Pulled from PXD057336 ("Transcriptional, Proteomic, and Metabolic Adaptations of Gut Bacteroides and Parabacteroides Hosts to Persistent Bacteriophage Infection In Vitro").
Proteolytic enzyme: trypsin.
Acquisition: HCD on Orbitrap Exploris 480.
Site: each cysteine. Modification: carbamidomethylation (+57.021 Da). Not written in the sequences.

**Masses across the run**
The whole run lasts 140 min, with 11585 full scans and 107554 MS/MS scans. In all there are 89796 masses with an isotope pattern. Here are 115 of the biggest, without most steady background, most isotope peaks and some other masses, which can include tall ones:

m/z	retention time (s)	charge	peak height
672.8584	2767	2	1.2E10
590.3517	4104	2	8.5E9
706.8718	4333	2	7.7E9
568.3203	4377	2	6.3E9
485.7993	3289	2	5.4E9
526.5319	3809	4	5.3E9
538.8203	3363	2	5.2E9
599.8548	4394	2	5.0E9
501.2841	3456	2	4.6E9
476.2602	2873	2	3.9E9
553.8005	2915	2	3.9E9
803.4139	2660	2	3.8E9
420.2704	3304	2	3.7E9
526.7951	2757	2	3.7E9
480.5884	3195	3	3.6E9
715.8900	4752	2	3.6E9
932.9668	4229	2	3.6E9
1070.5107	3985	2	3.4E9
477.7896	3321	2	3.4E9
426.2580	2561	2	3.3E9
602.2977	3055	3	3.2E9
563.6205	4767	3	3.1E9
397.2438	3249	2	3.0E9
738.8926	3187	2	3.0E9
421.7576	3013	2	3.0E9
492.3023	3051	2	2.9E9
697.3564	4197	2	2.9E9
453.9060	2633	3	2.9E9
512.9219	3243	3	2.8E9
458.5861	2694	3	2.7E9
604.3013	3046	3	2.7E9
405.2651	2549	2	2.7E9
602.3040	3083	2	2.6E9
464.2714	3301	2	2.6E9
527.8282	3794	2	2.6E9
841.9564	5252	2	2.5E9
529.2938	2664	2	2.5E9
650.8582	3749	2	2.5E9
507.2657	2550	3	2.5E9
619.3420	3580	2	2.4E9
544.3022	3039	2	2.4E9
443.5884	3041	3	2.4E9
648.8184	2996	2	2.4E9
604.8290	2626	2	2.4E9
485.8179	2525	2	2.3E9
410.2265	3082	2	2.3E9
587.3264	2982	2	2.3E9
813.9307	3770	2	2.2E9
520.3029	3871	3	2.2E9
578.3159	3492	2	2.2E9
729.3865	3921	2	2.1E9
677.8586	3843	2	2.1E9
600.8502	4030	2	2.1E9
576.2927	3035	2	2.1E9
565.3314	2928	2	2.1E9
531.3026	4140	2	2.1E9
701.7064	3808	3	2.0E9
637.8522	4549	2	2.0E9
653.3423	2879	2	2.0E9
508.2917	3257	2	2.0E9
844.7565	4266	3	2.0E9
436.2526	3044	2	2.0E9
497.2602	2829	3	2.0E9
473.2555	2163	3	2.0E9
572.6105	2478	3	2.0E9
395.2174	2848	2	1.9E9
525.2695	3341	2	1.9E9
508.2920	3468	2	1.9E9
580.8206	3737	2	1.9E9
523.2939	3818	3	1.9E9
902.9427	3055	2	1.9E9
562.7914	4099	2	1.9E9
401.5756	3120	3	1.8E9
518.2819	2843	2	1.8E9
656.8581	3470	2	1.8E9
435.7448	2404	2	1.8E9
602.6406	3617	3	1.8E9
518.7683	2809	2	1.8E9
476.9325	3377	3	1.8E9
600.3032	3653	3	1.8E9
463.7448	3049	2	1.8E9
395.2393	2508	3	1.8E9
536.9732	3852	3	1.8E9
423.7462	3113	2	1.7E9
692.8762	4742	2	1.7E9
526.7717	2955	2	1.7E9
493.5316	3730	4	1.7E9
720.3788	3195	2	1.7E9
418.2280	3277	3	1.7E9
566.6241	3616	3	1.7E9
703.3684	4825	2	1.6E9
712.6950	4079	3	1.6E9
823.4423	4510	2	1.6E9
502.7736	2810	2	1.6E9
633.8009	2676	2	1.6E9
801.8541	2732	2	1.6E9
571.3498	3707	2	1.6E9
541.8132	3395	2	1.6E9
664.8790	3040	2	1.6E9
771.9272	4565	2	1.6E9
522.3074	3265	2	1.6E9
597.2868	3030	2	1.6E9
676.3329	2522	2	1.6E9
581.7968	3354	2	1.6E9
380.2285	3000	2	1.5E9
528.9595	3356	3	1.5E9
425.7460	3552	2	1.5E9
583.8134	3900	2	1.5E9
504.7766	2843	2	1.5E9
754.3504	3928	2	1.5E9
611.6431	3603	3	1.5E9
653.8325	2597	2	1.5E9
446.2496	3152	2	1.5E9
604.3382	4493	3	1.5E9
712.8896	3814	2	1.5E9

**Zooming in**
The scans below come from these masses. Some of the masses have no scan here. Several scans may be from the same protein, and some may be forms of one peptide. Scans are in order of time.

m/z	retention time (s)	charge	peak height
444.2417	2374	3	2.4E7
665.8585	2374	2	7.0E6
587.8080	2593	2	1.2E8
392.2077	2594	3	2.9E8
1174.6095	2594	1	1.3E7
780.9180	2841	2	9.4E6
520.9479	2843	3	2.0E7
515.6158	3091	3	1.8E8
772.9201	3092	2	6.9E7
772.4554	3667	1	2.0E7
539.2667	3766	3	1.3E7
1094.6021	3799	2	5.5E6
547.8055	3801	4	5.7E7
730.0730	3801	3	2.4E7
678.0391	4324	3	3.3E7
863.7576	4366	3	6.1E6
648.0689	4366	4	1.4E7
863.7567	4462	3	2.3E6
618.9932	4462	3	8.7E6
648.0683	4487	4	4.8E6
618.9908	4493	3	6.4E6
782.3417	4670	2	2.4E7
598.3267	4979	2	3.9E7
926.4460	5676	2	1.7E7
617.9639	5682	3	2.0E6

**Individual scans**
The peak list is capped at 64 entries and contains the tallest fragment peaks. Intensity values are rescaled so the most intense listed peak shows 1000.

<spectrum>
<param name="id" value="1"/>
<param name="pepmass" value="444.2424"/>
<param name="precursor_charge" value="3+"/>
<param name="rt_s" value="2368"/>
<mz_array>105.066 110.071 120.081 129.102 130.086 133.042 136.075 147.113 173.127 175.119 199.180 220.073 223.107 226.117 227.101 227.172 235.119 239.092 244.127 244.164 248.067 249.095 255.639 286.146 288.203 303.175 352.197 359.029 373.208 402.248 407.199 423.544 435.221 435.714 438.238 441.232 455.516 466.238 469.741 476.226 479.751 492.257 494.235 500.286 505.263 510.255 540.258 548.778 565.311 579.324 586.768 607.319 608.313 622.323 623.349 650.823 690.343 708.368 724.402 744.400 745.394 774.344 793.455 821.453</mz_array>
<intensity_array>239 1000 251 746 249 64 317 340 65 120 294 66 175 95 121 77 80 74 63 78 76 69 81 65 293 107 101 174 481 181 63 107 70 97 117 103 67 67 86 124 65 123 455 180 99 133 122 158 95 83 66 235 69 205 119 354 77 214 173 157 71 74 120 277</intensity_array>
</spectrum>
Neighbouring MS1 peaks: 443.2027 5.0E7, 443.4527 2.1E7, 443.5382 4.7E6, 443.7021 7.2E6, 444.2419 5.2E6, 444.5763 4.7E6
Likeliest peptide: RYSSLTLHPEK, 99%
Ion assignments:
110.071 Imm-H
129.102 y1-H2O
130.086 y1-NH3
136.075 Imm-Y
147.113 y1
227.101 int PE
235.119 int HP
255.639 y4++
303.175 y5-H2O++
352.197 int TLH
373.208 y3
407.199 b3
438.238 precursor-H2O+++
466.238 a4
476.226 b4-H2O
479.751 b8++
492.257 y4-H2O
494.235 b4
579.324 a5
607.319 b5
623.349 y5
708.368 b6
724.402 y6
793.455 a7
821.453 b7

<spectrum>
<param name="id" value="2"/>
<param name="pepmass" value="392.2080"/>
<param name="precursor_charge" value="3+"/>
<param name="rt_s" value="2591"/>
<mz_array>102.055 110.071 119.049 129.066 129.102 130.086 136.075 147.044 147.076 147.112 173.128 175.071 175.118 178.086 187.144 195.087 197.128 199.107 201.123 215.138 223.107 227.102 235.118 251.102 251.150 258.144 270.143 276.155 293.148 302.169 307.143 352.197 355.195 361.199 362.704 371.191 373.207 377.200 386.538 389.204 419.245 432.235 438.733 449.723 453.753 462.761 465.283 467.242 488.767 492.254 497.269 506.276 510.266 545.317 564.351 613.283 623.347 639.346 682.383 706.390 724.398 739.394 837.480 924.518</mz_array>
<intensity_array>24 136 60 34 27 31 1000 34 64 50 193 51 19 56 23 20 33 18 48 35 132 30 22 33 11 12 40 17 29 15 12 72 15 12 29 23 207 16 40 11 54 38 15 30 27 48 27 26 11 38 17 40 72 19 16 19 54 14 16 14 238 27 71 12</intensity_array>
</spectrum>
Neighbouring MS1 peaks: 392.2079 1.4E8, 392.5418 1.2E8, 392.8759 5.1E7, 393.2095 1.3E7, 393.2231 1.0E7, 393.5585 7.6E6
Compared with scan 1, this peptide measures about 156.10 Da lighter. Recurring here: that scan's y1, y3, y5 and y6. Shifted by that mass: that scan's b3 to 251.102 (b2 here).
Likeliest peptide: YSSLTLHPEK, 99%
Ion assignments:
102.055 Imm-E
110.071 Imm-H
129.102 y1-H2O
130.086 y1-NH3
136.075 Imm-Y
147.076 int SS-CO
147.112 y1
173.128 int SL-CO
175.071 int SS
187.144 int LT-CO
197.128 int LT-H2O
199.107 int PE-CO
201.123 int SL
215.138 int LT
223.107 a2
227.102 int PE
235.118 int HP
251.102 b2
251.150 int LH
258.144 y2-H2O
276.155 y2
302.169 int SLT
352.197 int TLH
355.195 y3-H2O
362.704 y6++
373.207 y3
389.204 int SSLT
419.245 y7++
453.753 y8-H2O++
462.761 y8++
465.283 int LTLH
492.254 y4-H2O
497.269 y9-H2O++
506.276 y9++
510.266 y4
623.347 y5
706.390 y6-H2O
724.398 y6
837.480 y7
924.518 y8

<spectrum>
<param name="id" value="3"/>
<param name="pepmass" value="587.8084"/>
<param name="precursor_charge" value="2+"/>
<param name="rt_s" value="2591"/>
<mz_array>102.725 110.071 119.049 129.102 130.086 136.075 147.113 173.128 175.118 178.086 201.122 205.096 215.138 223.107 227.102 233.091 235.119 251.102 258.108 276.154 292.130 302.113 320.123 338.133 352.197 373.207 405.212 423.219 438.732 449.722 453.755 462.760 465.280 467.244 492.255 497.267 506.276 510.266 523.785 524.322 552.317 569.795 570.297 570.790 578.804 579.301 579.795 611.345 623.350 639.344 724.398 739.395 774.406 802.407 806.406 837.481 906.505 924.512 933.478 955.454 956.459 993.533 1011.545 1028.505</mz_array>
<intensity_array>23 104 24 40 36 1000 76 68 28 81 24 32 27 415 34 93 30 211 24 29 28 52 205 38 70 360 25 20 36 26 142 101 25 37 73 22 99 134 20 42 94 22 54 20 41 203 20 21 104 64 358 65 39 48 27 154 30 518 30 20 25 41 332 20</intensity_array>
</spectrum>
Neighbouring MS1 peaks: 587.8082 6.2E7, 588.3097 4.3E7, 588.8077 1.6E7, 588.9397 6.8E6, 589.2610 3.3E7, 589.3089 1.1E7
The same neutral mass as scan 2, in a different charge state and at about the same time. Shared peaks include that scan's y3, y4, y5, y6, y7, y8, y8++ and y9++.
Likeliest peptide: YSSLTLHPEK, 99%
Ion assignments:
110.071 Imm-H
129.102 y1-H2O
130.086 y1-NH3
136.075 Imm-Y
147.113 y1
173.128 int SL-CO
201.122 int SL
215.138 int LT
223.107 a2
227.102 int PE
233.091 b2-H2O
235.119 int HP
251.102 b2
276.154 y2
320.123 b3-H2O
338.133 b3
352.197 int TLH
373.207 y3
453.755 y8-H2O++
462.760 y8++
465.280 int LTLH
492.255 y4-H2O
497.267 y9-H2O++
506.276 y9++
510.266 y4
578.804 precursor-H2O++
623.350 y5
724.398 y6
802.407 b7
837.481 y7
906.505 y8-H2O
924.512 y8
993.533 y9-H2O
1011.545 y9
1028.505 b9

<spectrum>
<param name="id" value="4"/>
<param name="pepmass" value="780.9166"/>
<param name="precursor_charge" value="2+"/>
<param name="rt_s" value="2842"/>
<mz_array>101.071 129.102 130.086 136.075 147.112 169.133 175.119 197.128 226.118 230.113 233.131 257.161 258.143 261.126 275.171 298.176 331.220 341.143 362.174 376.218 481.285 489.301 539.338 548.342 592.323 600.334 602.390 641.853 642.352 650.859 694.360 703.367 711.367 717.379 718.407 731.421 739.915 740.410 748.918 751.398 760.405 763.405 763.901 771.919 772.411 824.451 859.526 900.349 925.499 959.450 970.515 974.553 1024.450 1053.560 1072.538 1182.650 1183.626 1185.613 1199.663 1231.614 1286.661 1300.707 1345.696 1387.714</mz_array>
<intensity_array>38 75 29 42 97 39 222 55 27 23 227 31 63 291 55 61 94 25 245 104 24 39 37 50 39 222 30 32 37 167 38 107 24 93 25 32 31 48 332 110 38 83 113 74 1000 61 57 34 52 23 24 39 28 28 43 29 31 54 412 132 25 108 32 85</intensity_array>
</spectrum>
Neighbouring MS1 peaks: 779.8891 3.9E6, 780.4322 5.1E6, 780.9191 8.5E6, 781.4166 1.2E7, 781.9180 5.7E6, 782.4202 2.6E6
Likeliest peptide: M[Oxidation]ITPQDKELLTQK, 99%
Ion assignments:
101.071 Imm-Q
129.102 y1-H2O
130.086 y1-NH3
147.112 y1
197.128 b2-CH4SO
226.118 int PQ
230.113 int TQ
233.131 a2
257.161 y2-H2O
258.143 y2-NH3
261.126 b2
275.171 y2
298.176 b3-CH4SO
341.143 int PQD
362.174 b3
376.218 y3
489.301 y4
600.334 y10++
602.390 y5
641.853 y11-H2O++
642.352 y11-H2O++ M+1
650.859 y11++
711.367 int PQDKEL
731.421 y6
748.918 precursor-CH4SO++
771.919 precursor-H2O++
772.411 precursor-NH3++
859.526 y7
959.450 b8
974.553 y8
1072.538 b9
1185.613 b10
1199.663 y10
1286.661 b11
1300.707 y11

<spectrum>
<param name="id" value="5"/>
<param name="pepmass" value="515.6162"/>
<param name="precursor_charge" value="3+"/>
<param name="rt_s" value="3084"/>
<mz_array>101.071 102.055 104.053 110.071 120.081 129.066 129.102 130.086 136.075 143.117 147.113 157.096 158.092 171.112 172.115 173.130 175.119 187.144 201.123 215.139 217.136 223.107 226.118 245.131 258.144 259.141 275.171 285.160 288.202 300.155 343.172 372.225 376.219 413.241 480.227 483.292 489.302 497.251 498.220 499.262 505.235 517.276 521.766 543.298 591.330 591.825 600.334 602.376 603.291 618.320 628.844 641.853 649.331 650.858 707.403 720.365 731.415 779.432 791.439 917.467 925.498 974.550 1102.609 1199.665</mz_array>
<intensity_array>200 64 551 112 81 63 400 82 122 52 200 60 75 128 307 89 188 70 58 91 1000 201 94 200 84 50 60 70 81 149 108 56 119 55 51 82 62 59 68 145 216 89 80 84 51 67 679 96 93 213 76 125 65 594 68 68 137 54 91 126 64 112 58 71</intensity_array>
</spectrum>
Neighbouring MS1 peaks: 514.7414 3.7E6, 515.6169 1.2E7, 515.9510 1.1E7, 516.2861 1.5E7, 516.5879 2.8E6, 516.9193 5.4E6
Relative to scan 4, the neutral mass is about 15.99 Da lighter. Shared peaks include that scan's y1, y2, y3, y4, y8, y10, y10++ and y11++. Shifted by that mass: scan 4's b2 to 245.131.
Likeliest peptide: MITPQDKELLTQK, 99%
Ion assignments:
101.071 Imm-Q
102.055 Imm-E
104.053 Imm-M
129.102 y1-H2O
130.086 y1-NH3
147.113 y1
187.144 int IT-CO
215.139 int IT
217.136 a2
226.118 int PQ
245.131 b2
258.144 y2-NH3
275.171 y2
376.219 y3
489.302 y4
543.298 y9-NH3++
591.330 y10-H2O++
591.825 y10-NH3++
600.334 y10++
641.853 y11-H2O++
650.858 y11++
707.403 y12++
974.550 y8
1102.609 y9
1199.665 y10

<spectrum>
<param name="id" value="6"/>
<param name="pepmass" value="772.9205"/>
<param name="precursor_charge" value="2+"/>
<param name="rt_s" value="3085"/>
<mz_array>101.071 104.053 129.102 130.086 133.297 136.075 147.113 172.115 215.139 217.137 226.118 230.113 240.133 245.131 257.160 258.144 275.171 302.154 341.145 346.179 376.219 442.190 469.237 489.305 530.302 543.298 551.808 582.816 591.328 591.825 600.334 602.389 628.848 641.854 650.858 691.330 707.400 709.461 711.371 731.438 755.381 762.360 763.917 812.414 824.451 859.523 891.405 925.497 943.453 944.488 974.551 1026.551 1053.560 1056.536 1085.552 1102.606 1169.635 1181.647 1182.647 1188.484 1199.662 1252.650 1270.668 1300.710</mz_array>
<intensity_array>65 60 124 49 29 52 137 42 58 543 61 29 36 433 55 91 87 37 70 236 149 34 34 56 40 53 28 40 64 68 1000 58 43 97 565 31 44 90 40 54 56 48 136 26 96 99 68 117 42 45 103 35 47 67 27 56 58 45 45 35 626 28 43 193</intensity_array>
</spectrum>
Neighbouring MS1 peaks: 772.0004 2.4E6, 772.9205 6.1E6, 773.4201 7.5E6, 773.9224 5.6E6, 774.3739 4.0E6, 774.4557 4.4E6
The same neutral mass as scan 5, in a different charge state and at about the same time. Shared peaks include that scan's y3, y4, y8, y9, y10, y10++, y11++ and y12++.
Likeliest peptide: MITPQDKELLTQK, 99%
Ion assignments:
101.071 Imm-Q
104.053 Imm-M
129.102 y1-H2O
130.086 y1-NH3
147.113 y1
215.139 int IT
217.137 a2
226.118 int PQ
230.113 int TQ
245.131 b2
257.160 y2-H2O
258.144 y2-NH3
275.171 y2
341.145 int PQD
346.179 b3
376.219 y3
442.190 int TPQD
469.237 int PQDK
489.305 y4
543.298 y9-NH3++
551.808 y9++
591.328 y10-H2O++
591.825 y10-NH3++
600.334 y10++
602.389 y5
641.854 y11-H2O++
650.858 y11++
707.400 y12++
711.371 int PQDKEL
763.917 precursor-H2O++
859.523 y7
943.453 b8
974.551 y8
1056.536 b9
1102.606 y9
1181.647 y10-H2O
1182.647 y10-H2O M+1
1199.662 y10
1252.650 b11-H2O
1270.668 b11
1300.710 y11

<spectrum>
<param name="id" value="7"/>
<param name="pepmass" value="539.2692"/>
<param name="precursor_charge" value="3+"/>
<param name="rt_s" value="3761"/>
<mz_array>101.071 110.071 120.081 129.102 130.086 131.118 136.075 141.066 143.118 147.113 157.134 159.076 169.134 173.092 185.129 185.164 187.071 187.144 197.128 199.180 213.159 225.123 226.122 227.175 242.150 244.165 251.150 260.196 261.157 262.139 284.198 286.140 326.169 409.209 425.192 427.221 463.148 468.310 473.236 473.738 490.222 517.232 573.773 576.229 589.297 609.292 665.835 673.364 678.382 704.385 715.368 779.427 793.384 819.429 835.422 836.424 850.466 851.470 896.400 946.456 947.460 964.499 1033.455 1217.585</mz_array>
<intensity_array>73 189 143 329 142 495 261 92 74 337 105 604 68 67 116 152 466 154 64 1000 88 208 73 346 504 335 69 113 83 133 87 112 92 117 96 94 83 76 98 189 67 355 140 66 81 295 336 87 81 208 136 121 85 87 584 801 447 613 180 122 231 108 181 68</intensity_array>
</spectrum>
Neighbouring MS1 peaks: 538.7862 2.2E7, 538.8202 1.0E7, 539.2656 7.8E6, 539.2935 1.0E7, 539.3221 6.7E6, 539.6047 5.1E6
Likeliest peptide: DAVIALHEDNIYDK, 99%
Ion assignments:
110.071 Imm-H
129.102 y1-H2O
130.086 y1-NH3
136.075 Imm-Y
147.113 y1
159.076 a2
187.071 b2
262.139 y2
284.198 int AVI
286.140 b3
473.738 b9-H2O++
517.232 y8++
573.773 y9++
609.292 y10++
665.835 y11++
715.368 y12++
896.400 y7
946.456 b9-H2O
1033.455 y8
1217.585 y10

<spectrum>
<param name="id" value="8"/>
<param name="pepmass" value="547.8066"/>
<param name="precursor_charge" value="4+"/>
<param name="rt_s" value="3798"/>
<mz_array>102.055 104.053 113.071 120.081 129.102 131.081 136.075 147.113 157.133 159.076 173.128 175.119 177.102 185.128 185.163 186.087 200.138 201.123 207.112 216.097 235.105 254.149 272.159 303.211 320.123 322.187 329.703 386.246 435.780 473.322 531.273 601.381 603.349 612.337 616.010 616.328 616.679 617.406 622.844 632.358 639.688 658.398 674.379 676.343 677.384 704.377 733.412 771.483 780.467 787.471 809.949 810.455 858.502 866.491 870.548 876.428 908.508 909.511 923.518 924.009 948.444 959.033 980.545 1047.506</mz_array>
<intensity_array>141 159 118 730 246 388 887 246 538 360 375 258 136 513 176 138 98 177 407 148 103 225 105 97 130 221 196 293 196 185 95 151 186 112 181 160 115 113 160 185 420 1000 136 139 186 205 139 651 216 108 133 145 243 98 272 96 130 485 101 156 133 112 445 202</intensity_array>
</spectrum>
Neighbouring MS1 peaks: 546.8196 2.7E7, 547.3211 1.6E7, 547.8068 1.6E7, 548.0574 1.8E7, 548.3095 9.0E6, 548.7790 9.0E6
Likeliest peptide: ASLANLNEKDYVVIGQGIKR, 99%
Ion assignments:
102.055 Imm-E
131.081 a2
136.075 Imm-Y
157.133 int LA-CO
159.076 b2
173.128 int SL-CO
175.119 y1
185.128 int LA
186.087 int AN
200.138 y3-NH3++
201.123 int SL
254.149 b3-H2O
272.159 b3
303.211 y2
329.703 y6++
386.246 y7++
435.780 y8++
473.322 y4
601.381 y5
616.010 y16+++
639.688 y17+++
658.398 y6
677.384 y18+++
771.483 y7
809.949 y14++
810.455 y14++ M+1
866.491 y15++
870.548 y8
923.518 y16++
959.033 y17++

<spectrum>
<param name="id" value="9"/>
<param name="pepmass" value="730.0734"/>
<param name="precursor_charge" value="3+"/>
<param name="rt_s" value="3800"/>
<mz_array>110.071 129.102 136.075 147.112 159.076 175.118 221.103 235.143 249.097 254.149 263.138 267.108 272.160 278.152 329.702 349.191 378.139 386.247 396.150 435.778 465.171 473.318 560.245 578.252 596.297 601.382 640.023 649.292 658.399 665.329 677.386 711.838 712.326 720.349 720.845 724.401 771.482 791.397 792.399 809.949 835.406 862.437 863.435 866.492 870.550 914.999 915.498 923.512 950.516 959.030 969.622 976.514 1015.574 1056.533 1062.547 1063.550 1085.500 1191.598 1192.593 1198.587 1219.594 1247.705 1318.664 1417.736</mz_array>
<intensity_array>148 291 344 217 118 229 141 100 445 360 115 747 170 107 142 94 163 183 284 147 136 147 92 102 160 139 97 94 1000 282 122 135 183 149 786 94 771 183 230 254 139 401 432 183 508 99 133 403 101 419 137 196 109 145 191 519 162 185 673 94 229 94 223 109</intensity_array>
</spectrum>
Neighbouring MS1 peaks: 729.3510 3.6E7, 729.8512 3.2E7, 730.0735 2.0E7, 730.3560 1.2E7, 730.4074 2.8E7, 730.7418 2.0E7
Same neutral mass as scan 8, in a different charge state and at about the same time. The peaks in common include scan 8's y7++, y8, y8++, y14++, y15++, y16++, y17++ and y18+++.
Likeliest peptide: ASLANLNEKDYVVIGQGIKR, 99%
Ion assignments:
136.075 Imm-Y
159.076 b2
175.118 y1
235.143 int YV-CO
254.149 b3-H2O
263.138 int YV
272.160 b3
329.702 y6++
386.247 y7++
435.778 y8++
473.318 y4
601.382 y5
658.399 y6
677.386 y18+++
724.401 precursor-NH3+++
771.482 y7
809.949 y14++
866.492 y15++
870.550 y8
914.999 y16-NH3++
915.498 y16-NH3++ M+1
923.512 y16++
950.516 y17-NH3++
959.030 y17++
969.622 y9
1015.574 y18++
1056.533 b10
1219.594 b11
1247.705 y11
1318.664 b12
1417.736 b13
Probable second peptide in the scan: EHESLAALEEAMK (2+), giving y1 147.112, b2 267.108, y2 278.152, y3 349.191, b3 396.150, y7 791.397, y8 862.437, y10 1062.547, y11 1191.598

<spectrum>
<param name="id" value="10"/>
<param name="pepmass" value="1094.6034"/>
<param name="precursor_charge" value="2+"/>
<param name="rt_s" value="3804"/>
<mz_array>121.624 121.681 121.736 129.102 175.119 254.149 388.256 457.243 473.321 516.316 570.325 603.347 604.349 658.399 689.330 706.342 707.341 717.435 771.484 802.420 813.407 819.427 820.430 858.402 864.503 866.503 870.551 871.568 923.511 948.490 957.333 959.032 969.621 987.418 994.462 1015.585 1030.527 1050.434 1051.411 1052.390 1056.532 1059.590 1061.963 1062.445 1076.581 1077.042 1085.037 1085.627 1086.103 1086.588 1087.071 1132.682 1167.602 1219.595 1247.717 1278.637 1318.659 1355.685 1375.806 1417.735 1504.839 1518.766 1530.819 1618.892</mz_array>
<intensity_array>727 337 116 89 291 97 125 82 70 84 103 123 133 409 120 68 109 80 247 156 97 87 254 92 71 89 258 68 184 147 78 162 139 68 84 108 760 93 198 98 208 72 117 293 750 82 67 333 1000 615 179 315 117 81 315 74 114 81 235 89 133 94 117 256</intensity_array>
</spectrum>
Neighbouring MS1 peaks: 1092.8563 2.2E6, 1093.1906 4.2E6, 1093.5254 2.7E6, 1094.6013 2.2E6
The same neutral mass as scan 8, at another charge and at about the same time. Shared peaks include that scan's y1, y4, y6, y7, y8, y16++ and y17++.
Likeliest peptide: ASLANLNEKDYVVIGQGIKR, 99%
Ion assignments:
175.119 y1
254.149 b3-H2O
457.243 b5
473.321 y4
570.325 b6
658.399 y6
771.484 y7
813.407 b8
870.551 y8
923.511 y16++
959.032 y17++
969.621 y9
1015.585 y18++
1056.532 b10
1086.103 precursor-NH3++
1132.682 y10
1219.595 b11
1247.717 y11
1318.659 b12
1375.806 y12
1417.735 b13
1504.839 y13
1530.819 b14
1618.892 y14

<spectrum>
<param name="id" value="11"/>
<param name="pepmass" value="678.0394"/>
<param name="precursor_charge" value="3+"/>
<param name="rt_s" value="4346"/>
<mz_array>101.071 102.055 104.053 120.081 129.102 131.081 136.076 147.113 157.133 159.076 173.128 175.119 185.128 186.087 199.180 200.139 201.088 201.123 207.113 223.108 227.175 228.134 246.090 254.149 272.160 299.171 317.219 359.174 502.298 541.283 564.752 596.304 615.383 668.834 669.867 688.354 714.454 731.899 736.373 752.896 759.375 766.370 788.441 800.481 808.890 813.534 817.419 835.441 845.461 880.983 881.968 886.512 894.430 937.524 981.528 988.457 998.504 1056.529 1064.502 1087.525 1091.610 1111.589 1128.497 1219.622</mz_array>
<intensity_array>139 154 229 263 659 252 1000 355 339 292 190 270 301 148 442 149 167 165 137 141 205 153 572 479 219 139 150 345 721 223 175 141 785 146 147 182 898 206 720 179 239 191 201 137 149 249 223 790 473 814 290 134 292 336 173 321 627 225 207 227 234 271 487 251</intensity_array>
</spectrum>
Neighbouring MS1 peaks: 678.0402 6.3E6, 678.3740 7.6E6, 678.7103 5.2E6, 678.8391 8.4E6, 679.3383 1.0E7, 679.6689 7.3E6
Compared with scan 10, the neutral mass is about 156.10 Da lighter. Shared peaks include that scan's b10. Shifted by that mass: that scan's y4 to 317.219 (y3 here), y6 to 502.298 (y5 here), y7 to 615.383 (y6 here), y8 to 714.454 (y7 here), y11 to 1091.610 (y10 here).
Likeliest peptide: ASLANLNEKDYVVIGQGIK, 99%
Ion assignments:
101.071 Imm-Q
102.055 Imm-E
129.102 y1-H2O
131.081 a2
136.076 Imm-Y
147.113 y1
159.076 b2
254.149 b3-H2O
272.160 b3
299.171 int LAN
317.219 y3
502.298 y5
615.383 y6
714.454 y7
731.899 y13++
788.441 y14++
845.461 y15++
880.983 y16++
937.524 y17++
1056.529 b10
1091.610 y10
Probable second peptide in the scan: MNIYVGNLNYR (2+), giving y1 175.119, b2 246.090, b3 359.174, y6 736.373, y7 835.441, y8 998.504, y9 1111.589

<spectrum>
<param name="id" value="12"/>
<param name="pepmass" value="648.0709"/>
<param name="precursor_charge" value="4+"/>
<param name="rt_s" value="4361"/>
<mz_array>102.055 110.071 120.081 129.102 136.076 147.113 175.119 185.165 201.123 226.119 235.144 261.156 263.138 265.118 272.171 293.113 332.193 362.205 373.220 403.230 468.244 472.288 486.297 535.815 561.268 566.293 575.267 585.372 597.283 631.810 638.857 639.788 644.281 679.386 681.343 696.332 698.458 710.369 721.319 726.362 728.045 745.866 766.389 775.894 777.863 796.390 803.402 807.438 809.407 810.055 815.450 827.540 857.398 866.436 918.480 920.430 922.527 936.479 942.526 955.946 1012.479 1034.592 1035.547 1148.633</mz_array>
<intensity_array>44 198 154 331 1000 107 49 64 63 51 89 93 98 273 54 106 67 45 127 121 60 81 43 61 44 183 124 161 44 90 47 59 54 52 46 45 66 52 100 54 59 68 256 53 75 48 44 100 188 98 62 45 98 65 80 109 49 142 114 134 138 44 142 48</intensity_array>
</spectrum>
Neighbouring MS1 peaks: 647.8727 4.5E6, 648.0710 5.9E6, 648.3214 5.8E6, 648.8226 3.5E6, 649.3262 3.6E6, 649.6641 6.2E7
Likeliest peptide: YEDGNRTPLEEHLVEGALYAANK, 99%
Ion assignments:
102.055 Imm-E
110.071 Imm-H
129.102 y1-H2O
136.076 Imm-Y
147.113 y1
261.156 y2
265.118 a2
293.113 b2
332.193 y3
403.230 y4
566.293 y5
644.281 b11-NH3++
721.319 b12++
728.045 y20+++
766.389 y21+++
777.863 b13++
807.438 y8
809.407 y22+++
920.430 b16++
936.479 y9
955.946 b17++
1035.547 y10
1148.633 y11

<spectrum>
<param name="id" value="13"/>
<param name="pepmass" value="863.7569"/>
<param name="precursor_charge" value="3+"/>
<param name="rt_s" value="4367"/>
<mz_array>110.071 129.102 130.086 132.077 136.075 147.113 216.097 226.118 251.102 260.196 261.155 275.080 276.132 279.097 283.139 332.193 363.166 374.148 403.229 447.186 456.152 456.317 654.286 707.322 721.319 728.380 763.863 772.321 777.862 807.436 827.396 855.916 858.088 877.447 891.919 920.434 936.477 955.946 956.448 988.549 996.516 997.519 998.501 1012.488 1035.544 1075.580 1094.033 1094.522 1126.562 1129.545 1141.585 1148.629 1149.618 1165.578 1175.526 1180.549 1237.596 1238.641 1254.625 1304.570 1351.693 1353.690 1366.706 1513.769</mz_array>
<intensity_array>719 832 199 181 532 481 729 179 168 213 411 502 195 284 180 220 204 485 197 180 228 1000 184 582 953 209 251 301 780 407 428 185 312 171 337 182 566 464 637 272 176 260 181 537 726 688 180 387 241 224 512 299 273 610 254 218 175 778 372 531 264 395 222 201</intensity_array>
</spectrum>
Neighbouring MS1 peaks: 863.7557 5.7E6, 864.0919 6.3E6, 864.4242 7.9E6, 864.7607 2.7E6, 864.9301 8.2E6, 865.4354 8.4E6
Same neutral mass as scan 12, at another charge and at about the same time. The peaks in common include scan 12's y1, y2, y3, y4, y8, y9, y10 and y11.
Likeliest peptide: YEDGNRTPLEEHLVEGALYAANK, 98%
Ion assignments:
110.071 Imm-H
129.102 y1-H2O
130.086 y1-NH3
136.075 Imm-Y
147.113 y1
261.155 y2
332.193 y3
403.229 y4
721.319 b12++
777.862 b13++
807.436 y8
827.396 b14++
858.088 precursor-NH3+++
891.919 b15++
920.434 b16++
936.477 y9
955.946 b17++
956.448 b17++ M+1
997.519 y18-NH3++
1012.488 b18++
1035.544 y10
1129.545 b20++
1148.629 y11
1175.526 b10
1304.570 b11

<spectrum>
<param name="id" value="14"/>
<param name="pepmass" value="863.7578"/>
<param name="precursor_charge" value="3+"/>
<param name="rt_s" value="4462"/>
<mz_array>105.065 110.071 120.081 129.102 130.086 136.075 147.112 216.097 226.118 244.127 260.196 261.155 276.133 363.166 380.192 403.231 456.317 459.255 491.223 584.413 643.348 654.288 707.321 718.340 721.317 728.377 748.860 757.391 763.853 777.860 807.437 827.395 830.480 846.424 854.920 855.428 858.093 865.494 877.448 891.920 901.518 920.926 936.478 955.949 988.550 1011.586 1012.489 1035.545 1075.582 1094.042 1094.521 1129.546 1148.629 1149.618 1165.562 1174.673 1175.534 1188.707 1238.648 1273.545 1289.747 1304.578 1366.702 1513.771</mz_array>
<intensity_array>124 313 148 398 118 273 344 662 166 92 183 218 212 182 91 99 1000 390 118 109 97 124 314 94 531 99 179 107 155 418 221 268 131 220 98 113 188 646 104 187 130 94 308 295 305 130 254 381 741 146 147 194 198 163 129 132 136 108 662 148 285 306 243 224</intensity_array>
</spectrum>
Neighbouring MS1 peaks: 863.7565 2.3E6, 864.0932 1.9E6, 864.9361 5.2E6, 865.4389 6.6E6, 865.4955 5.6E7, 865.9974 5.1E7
The same precursor as scan 13, but 2 min later. Recurring here: scan 13's b20++, y1, y2, y4, y8, y9, y10 and y11.
Likeliest peptide: YEDGNRTPLEEHLVEGALYAANK, 99%
Ion assignments:
110.071 Imm-H
129.102 y1-H2O
130.086 y1-NH3
136.075 Imm-Y
147.112 y1
244.127 y2-NH3
261.155 y2
380.192 int EHL
403.231 y4
643.348 y12++
721.317 b12++
777.860 b13++
807.437 y8
827.395 b14++
858.093 precursor-NH3+++
877.448 y16++
891.920 b15++
936.478 y9
955.949 b17++
1012.489 b18++
1035.545 y10
1129.546 b20++
1148.629 y11
1175.534 b10
1304.578 b11

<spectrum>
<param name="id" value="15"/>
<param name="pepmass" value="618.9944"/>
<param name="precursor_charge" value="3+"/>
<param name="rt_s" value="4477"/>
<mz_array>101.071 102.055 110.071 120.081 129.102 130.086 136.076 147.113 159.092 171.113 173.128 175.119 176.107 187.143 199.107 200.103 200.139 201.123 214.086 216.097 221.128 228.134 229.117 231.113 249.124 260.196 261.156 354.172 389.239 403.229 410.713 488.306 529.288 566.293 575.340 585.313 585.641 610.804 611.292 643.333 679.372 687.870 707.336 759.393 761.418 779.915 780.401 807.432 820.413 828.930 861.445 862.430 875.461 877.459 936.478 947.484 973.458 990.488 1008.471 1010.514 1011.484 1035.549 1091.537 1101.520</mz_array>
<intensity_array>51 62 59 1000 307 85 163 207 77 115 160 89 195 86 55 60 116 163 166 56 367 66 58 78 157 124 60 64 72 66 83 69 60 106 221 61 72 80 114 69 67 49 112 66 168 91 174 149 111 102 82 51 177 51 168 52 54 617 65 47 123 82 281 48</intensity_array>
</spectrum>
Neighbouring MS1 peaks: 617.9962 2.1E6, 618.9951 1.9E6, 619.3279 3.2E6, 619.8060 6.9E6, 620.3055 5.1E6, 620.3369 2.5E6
Relative to scan 13, the neutral mass is about 734.29 Da lighter. Shared peaks include that scan's y1, y2, y4, y8, y9 and y10. Shifted by that mass, divided by the ion's charge: that scan's b12++ to 354.172 (b6++ here), b13++ to 410.713 (b7++ here).
Likeliest peptide: TPLEEHLVEGALYAANK, 99%
Ion assignments:
102.055 Imm-E
110.071 Imm-H
129.102 y1-H2O
130.086 y1-NH3
136.076 Imm-Y
147.113 y1
171.113 a2
199.107 b2
261.156 y2
354.172 b6++
403.229 y4
410.713 b7++
566.293 y5
679.372 y6
707.336 b6
807.432 y8
820.413 b7
828.930 y15++
877.459 y16++
936.478 y9
1035.549 y10
Probable second peptide in the scan: FTDNWSVELK (2+), giving b2 249.124, y2 260.196, y3 389.239, y4 488.306, y5 575.340, y6 761.418, y7 875.461, y8 990.488, y9 1091.537

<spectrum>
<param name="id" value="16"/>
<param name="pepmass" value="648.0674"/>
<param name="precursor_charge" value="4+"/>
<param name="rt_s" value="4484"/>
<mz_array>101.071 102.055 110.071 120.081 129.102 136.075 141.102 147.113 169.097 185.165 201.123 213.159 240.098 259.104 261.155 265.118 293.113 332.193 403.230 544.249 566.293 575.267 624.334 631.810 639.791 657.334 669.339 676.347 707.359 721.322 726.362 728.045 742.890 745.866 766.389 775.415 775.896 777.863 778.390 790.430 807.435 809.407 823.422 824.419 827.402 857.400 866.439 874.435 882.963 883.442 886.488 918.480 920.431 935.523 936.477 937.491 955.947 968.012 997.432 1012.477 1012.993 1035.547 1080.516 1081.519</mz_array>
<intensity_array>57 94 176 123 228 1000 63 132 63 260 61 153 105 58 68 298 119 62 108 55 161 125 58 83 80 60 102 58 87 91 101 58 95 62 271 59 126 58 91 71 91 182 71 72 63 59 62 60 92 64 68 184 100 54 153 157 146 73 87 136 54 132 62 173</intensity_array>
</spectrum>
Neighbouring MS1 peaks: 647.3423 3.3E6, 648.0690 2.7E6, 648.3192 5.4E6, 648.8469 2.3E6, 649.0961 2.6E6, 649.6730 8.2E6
The same neutral mass as scan 13, in a different charge state, but 2 min later. Shared peaks include scan 13's b17++, y1, y2, y3, y4, y8, y9 and y10.
Likeliest peptide: YEDGNRTPLEEHLVEGALYAANK, 99%
Ion assignments:
102.055 Imm-E
110.071 Imm-H
129.102 y1-H2O
136.075 Imm-Y
147.113 y1
185.165 int LV-CO
213.159 int LV
261.155 y2
265.118 a2
293.113 b2
332.193 y3
403.230 y4
566.293 y5
721.322 b12++
728.045 y20+++
766.389 y21+++
777.863 b13++
807.435 y8
809.407 y22+++
827.402 b14++
920.431 b16++
936.477 y9
955.947 b17++
1035.547 y10

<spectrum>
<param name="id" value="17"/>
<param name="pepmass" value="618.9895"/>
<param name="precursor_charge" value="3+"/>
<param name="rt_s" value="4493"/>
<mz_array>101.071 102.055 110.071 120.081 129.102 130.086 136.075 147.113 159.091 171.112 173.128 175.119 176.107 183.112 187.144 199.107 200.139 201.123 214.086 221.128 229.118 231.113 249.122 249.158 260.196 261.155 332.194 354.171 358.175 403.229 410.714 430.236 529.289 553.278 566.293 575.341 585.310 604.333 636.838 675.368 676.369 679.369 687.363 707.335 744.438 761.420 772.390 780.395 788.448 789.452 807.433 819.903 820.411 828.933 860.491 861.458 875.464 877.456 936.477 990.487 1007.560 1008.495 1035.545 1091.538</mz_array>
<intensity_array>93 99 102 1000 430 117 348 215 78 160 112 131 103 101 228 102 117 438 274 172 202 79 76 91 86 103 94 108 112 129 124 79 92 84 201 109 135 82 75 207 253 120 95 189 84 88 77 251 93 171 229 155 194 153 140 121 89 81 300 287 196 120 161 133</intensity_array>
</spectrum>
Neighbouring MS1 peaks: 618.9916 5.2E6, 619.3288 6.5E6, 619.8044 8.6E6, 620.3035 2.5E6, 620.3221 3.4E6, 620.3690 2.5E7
The same precursor as scan 15 and at about the same time. The peaks in common include that scan's y4, y5, y6, y8, y9, y10, y15++ and y16++.
Likeliest peptide: TPLEEHLVEGALYAANK, 99%
Ion assignments:
102.055 Imm-E
110.071 Imm-H
129.102 y1-H2O
130.086 y1-NH3
136.075 Imm-Y
147.113 y1
171.112 a2
199.107 b2
261.155 y2
332.194 y3
354.171 b6++
403.229 y4
410.714 b7++
553.278 b10++
566.293 y5
585.310 y16+++
679.369 y6
707.335 b6
772.390 y14++
807.433 y8
820.411 b7
828.933 y15++
877.456 y16++
936.477 y9
1035.545 y10
Probable second peptide in the scan: FTDNWSVELK (2+), giving b2 249.122, y2 260.196, y5 575.341, y6 761.420, y7 875.464, y8 990.487, y9 1091.538

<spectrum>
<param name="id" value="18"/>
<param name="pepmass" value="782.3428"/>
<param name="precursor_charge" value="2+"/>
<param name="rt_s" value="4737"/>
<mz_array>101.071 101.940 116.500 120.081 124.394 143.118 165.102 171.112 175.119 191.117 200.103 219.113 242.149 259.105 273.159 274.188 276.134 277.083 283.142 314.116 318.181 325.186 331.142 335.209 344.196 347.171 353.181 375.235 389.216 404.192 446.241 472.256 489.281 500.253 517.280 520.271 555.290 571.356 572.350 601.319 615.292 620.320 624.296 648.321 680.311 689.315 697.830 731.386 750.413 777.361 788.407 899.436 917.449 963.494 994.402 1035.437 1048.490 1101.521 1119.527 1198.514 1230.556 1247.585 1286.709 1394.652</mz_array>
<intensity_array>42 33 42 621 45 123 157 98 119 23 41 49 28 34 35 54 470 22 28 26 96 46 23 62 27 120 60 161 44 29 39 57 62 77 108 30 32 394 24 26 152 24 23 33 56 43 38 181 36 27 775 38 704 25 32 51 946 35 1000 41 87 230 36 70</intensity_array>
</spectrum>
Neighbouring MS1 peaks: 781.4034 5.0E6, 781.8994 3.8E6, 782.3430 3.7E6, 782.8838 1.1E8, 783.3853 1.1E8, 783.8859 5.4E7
Likeliest peptide: FAFYDDLNAACEK, 90%
Ion assignments:
120.081 Imm-F
191.117 a2
219.113 b2
1035.437 y9
1198.514 y10
Probable second peptide in the scan: GIFQAMEGCPVTVR (2+), giving b2 171.112, y1 175.119, y2 274.188, b3 318.181, y3 375.235, b4 446.241, b5 517.280, y5 571.356, b6 648.321, y6 731.386, b7 777.361, y7 788.407, y8 917.449, y9 1048.490, y10 1119.527, y11 1247.585, y12 1394.652

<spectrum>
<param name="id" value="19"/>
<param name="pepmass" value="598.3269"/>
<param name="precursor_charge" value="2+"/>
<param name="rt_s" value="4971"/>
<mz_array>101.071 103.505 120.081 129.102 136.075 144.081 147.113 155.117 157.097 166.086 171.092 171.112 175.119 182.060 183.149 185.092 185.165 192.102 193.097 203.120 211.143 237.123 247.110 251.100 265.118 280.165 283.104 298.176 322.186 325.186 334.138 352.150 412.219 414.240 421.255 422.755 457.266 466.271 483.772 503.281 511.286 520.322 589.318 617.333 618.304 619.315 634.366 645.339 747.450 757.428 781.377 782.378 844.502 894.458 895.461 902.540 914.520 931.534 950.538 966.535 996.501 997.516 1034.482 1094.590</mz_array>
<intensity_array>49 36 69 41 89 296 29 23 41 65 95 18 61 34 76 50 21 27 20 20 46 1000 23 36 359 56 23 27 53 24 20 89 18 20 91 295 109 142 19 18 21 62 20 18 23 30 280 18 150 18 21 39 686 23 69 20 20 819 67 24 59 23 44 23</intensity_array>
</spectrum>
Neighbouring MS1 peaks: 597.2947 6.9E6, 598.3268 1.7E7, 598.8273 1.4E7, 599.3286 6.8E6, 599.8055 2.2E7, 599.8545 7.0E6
Likeliest peptide: TYSPLNVVFR, 99%
Ion assignments:
120.081 Imm-F
136.075 Imm-Y
157.097 int SP-CO
175.119 y1
183.149 int PL-CO
185.092 int SP
211.143 int PL
237.123 a2
247.110 b2-H2O
265.118 b2
280.165 int SPL-H2O
298.176 int SPL
322.186 y2
325.186 int PLN
334.138 b3-H2O
352.150 b3
412.219 int SPLN
414.240 y7-NH3++
421.255 y3
422.755 y7++
457.266 y8-H2O++
466.271 y8++
520.322 y4
589.318 precursor-H2O++
617.333 y5-NH3
634.366 y5
747.450 y6
844.502 y7
931.534 y8
1094.590 y9

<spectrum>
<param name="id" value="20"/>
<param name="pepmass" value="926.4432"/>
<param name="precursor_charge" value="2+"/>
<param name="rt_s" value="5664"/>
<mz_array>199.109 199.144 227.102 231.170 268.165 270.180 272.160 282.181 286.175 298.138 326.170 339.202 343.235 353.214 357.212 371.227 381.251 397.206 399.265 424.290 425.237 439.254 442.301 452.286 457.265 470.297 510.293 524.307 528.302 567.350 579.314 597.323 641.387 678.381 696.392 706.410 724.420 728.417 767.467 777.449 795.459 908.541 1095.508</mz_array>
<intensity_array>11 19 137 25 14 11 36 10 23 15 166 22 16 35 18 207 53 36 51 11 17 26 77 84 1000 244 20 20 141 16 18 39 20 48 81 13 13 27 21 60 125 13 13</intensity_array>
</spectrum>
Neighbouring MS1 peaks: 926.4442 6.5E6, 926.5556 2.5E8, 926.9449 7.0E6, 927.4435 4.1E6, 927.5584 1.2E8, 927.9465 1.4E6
Likeliest peptide: GISEEQIAEQLACFEK, 60%; alternatively another sequence or form, 40%
Ion assignments:
1095.508 y9

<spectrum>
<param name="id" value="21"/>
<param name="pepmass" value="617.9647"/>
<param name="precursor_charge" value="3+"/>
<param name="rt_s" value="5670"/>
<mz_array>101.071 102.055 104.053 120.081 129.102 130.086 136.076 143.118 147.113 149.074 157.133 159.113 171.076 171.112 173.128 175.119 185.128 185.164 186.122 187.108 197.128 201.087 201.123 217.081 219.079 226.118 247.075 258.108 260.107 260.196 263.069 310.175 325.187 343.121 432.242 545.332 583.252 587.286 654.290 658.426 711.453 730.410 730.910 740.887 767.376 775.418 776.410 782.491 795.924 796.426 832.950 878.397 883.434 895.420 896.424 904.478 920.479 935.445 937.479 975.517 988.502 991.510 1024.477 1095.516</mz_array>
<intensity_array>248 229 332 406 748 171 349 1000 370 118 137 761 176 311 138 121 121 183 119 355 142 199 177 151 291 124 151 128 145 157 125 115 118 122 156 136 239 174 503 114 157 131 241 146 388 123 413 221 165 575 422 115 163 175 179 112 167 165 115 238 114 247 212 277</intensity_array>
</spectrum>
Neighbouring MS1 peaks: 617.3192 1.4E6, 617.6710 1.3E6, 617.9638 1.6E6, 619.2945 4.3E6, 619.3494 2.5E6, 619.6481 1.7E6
Likeliest peptide: GISEEQIAEQLACFEK, 99%
Ion assignments:
101.071 Imm-Q
102.055 Imm-E
120.081 Imm-F
129.102 y1-H2O
130.086 y1-NH3
143.118 a2
147.113 y1
171.112 b2
583.252 y4
654.290 y5
767.376 y6
878.397 y7-NH3
1024.477 y8
1095.516 y9

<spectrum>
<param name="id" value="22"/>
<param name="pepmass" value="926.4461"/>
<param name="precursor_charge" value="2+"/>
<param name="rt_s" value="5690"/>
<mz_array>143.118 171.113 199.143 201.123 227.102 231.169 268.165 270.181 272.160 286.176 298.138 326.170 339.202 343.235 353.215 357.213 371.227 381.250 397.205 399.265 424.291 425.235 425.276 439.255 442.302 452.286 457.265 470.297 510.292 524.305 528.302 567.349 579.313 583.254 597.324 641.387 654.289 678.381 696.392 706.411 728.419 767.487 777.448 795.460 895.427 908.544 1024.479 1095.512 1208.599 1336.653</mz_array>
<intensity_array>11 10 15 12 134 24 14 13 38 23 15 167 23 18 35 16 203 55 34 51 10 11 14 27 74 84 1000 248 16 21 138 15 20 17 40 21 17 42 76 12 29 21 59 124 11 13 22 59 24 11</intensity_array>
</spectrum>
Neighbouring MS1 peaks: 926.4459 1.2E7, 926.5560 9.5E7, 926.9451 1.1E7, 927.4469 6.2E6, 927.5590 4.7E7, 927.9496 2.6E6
Same neutral mass as scan 21, at another charge and at about the same time. The peaks in common include scan 21's b2, y4, y5, y8 and y9.
Likeliest peptide: GISEEQIAEQLACFEK, 90%
Ion assignments:
143.118 a2
171.113 b2
583.254 y4
654.289 y5
895.427 y7
1024.479 y8
1095.512 y9
1208.599 y10
1336.653 y11

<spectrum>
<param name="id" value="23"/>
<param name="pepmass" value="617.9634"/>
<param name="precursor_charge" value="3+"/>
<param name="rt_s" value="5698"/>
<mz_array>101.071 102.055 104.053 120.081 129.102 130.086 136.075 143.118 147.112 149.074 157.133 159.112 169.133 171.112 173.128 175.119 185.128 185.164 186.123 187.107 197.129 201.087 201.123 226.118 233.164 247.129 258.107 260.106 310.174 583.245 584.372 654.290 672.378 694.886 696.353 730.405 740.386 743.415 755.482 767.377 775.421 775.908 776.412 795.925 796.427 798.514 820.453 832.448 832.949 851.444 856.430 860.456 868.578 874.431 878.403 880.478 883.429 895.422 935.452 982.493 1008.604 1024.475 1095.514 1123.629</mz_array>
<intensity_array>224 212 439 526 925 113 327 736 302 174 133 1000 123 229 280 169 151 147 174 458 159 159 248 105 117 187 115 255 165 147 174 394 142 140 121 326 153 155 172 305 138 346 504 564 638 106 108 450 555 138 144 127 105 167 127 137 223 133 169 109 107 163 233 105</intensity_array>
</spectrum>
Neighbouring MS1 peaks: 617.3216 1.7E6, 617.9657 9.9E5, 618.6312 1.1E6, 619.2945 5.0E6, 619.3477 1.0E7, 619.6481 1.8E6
Same precursor as scan 21 and at about the same time. The peaks in common include that scan's b2, y1, y5, y6, y8 and y9.
Likeliest peptide: GISEEQIAEQLACFEK, 99%
Ion assignments:
101.071 Imm-Q
102.055 Imm-E
120.081 Imm-F
129.102 y1-H2O
130.086 y1-NH3
143.118 a2
147.112 y1
171.112 b2
654.290 y5
767.377 y6
878.403 y7-NH3
1024.475 y8
1095.514 y9

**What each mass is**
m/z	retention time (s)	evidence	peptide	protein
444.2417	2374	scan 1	RYSSLTLHPEK	aspD
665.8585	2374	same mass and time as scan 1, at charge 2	RYSSLTLHPEK	aspD
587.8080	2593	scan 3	YSSLTLHPEK	aspD
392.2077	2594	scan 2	YSSLTLHPEK	aspD
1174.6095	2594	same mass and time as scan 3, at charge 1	YSSLTLHPEK	aspD
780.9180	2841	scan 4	M[Oxidation]ITPQDKELLTQK	DUF4301 family protein (A0A4V1YV07)
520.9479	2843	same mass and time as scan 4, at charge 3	M[Oxidation]ITPQDKELLTQK	DUF4301 family protein (A0A4V1YV07)
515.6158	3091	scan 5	MITPQDKELLTQK	DUF4301 family protein (A0A4V1YV07)
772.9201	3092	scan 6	MITPQDKELLTQK	DUF4301 family protein (A0A4V1YV07)
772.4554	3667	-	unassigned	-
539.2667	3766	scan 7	DAVIALHEDNIYDK	aspD
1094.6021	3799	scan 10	ASLANLNEKDYVVIGQGIKR	aspD
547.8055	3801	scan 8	ASLANLNEKDYVVIGQGIKR	aspD
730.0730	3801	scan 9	ASLANLNEKDYVVIGQGIKR	aspD
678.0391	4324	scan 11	ASLANLNEKDYVVIGQGIK	aspD
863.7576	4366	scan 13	YEDGNRTPLEEHLVEGALYAANK	DUF4301 family protein (A0A4V1YV07)
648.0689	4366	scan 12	YEDGNRTPLEEHLVEGALYAANK	DUF4301 family protein (A0A4V1YV07)
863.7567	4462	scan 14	YEDGNRTPLEEHLVEGALYAANK	DUF4301 family protein (A0A4V1YV07)
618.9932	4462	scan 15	TPLEEHLVEGALYAANK	DUF4301 family protein (A0A4V1YV07)
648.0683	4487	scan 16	YEDGNRTPLEEHLVEGALYAANK	DUF4301 family protein (A0A4V1YV07)
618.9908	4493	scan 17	TPLEEHLVEGALYAANK	DUF4301 family protein (A0A4V1YV07)
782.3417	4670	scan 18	FAFYDDLNAACEK	DUF4301 family protein (A0A4V1YV07)
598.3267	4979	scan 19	TYSPLNVVFR	aspD
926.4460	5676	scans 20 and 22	GISEEQIAEQLACFEK	DUF4301 family protein (A0A4V1YV07)
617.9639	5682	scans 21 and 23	GISEEQIAEQLACFEK	DUF4301 family protein (A0A4V1YV07)

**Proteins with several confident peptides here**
- Scans 1, 2, 3, 7, 8, 9, 10, 11 and 19: 6 peptides of Aspartate 4-decarboxylase (aspD, A0A412P405, Bacteroides intestinalis). These scans cover residues 332-345, 361-371, 473-482 and 506-525 of its 540 residues.
- Scans 4, 5, 6, 12, 13, 14, 15, 16, 17, 18, 21, 22 and 23: 5 peptides of DUF4301 family protein (DWZ32_07550, A0A4V1YV07, Bacteroides intestinalis). These scans cover residues 1-29, 114-126 and 169-191 of its 505 residues. Scan 20 may belong here too.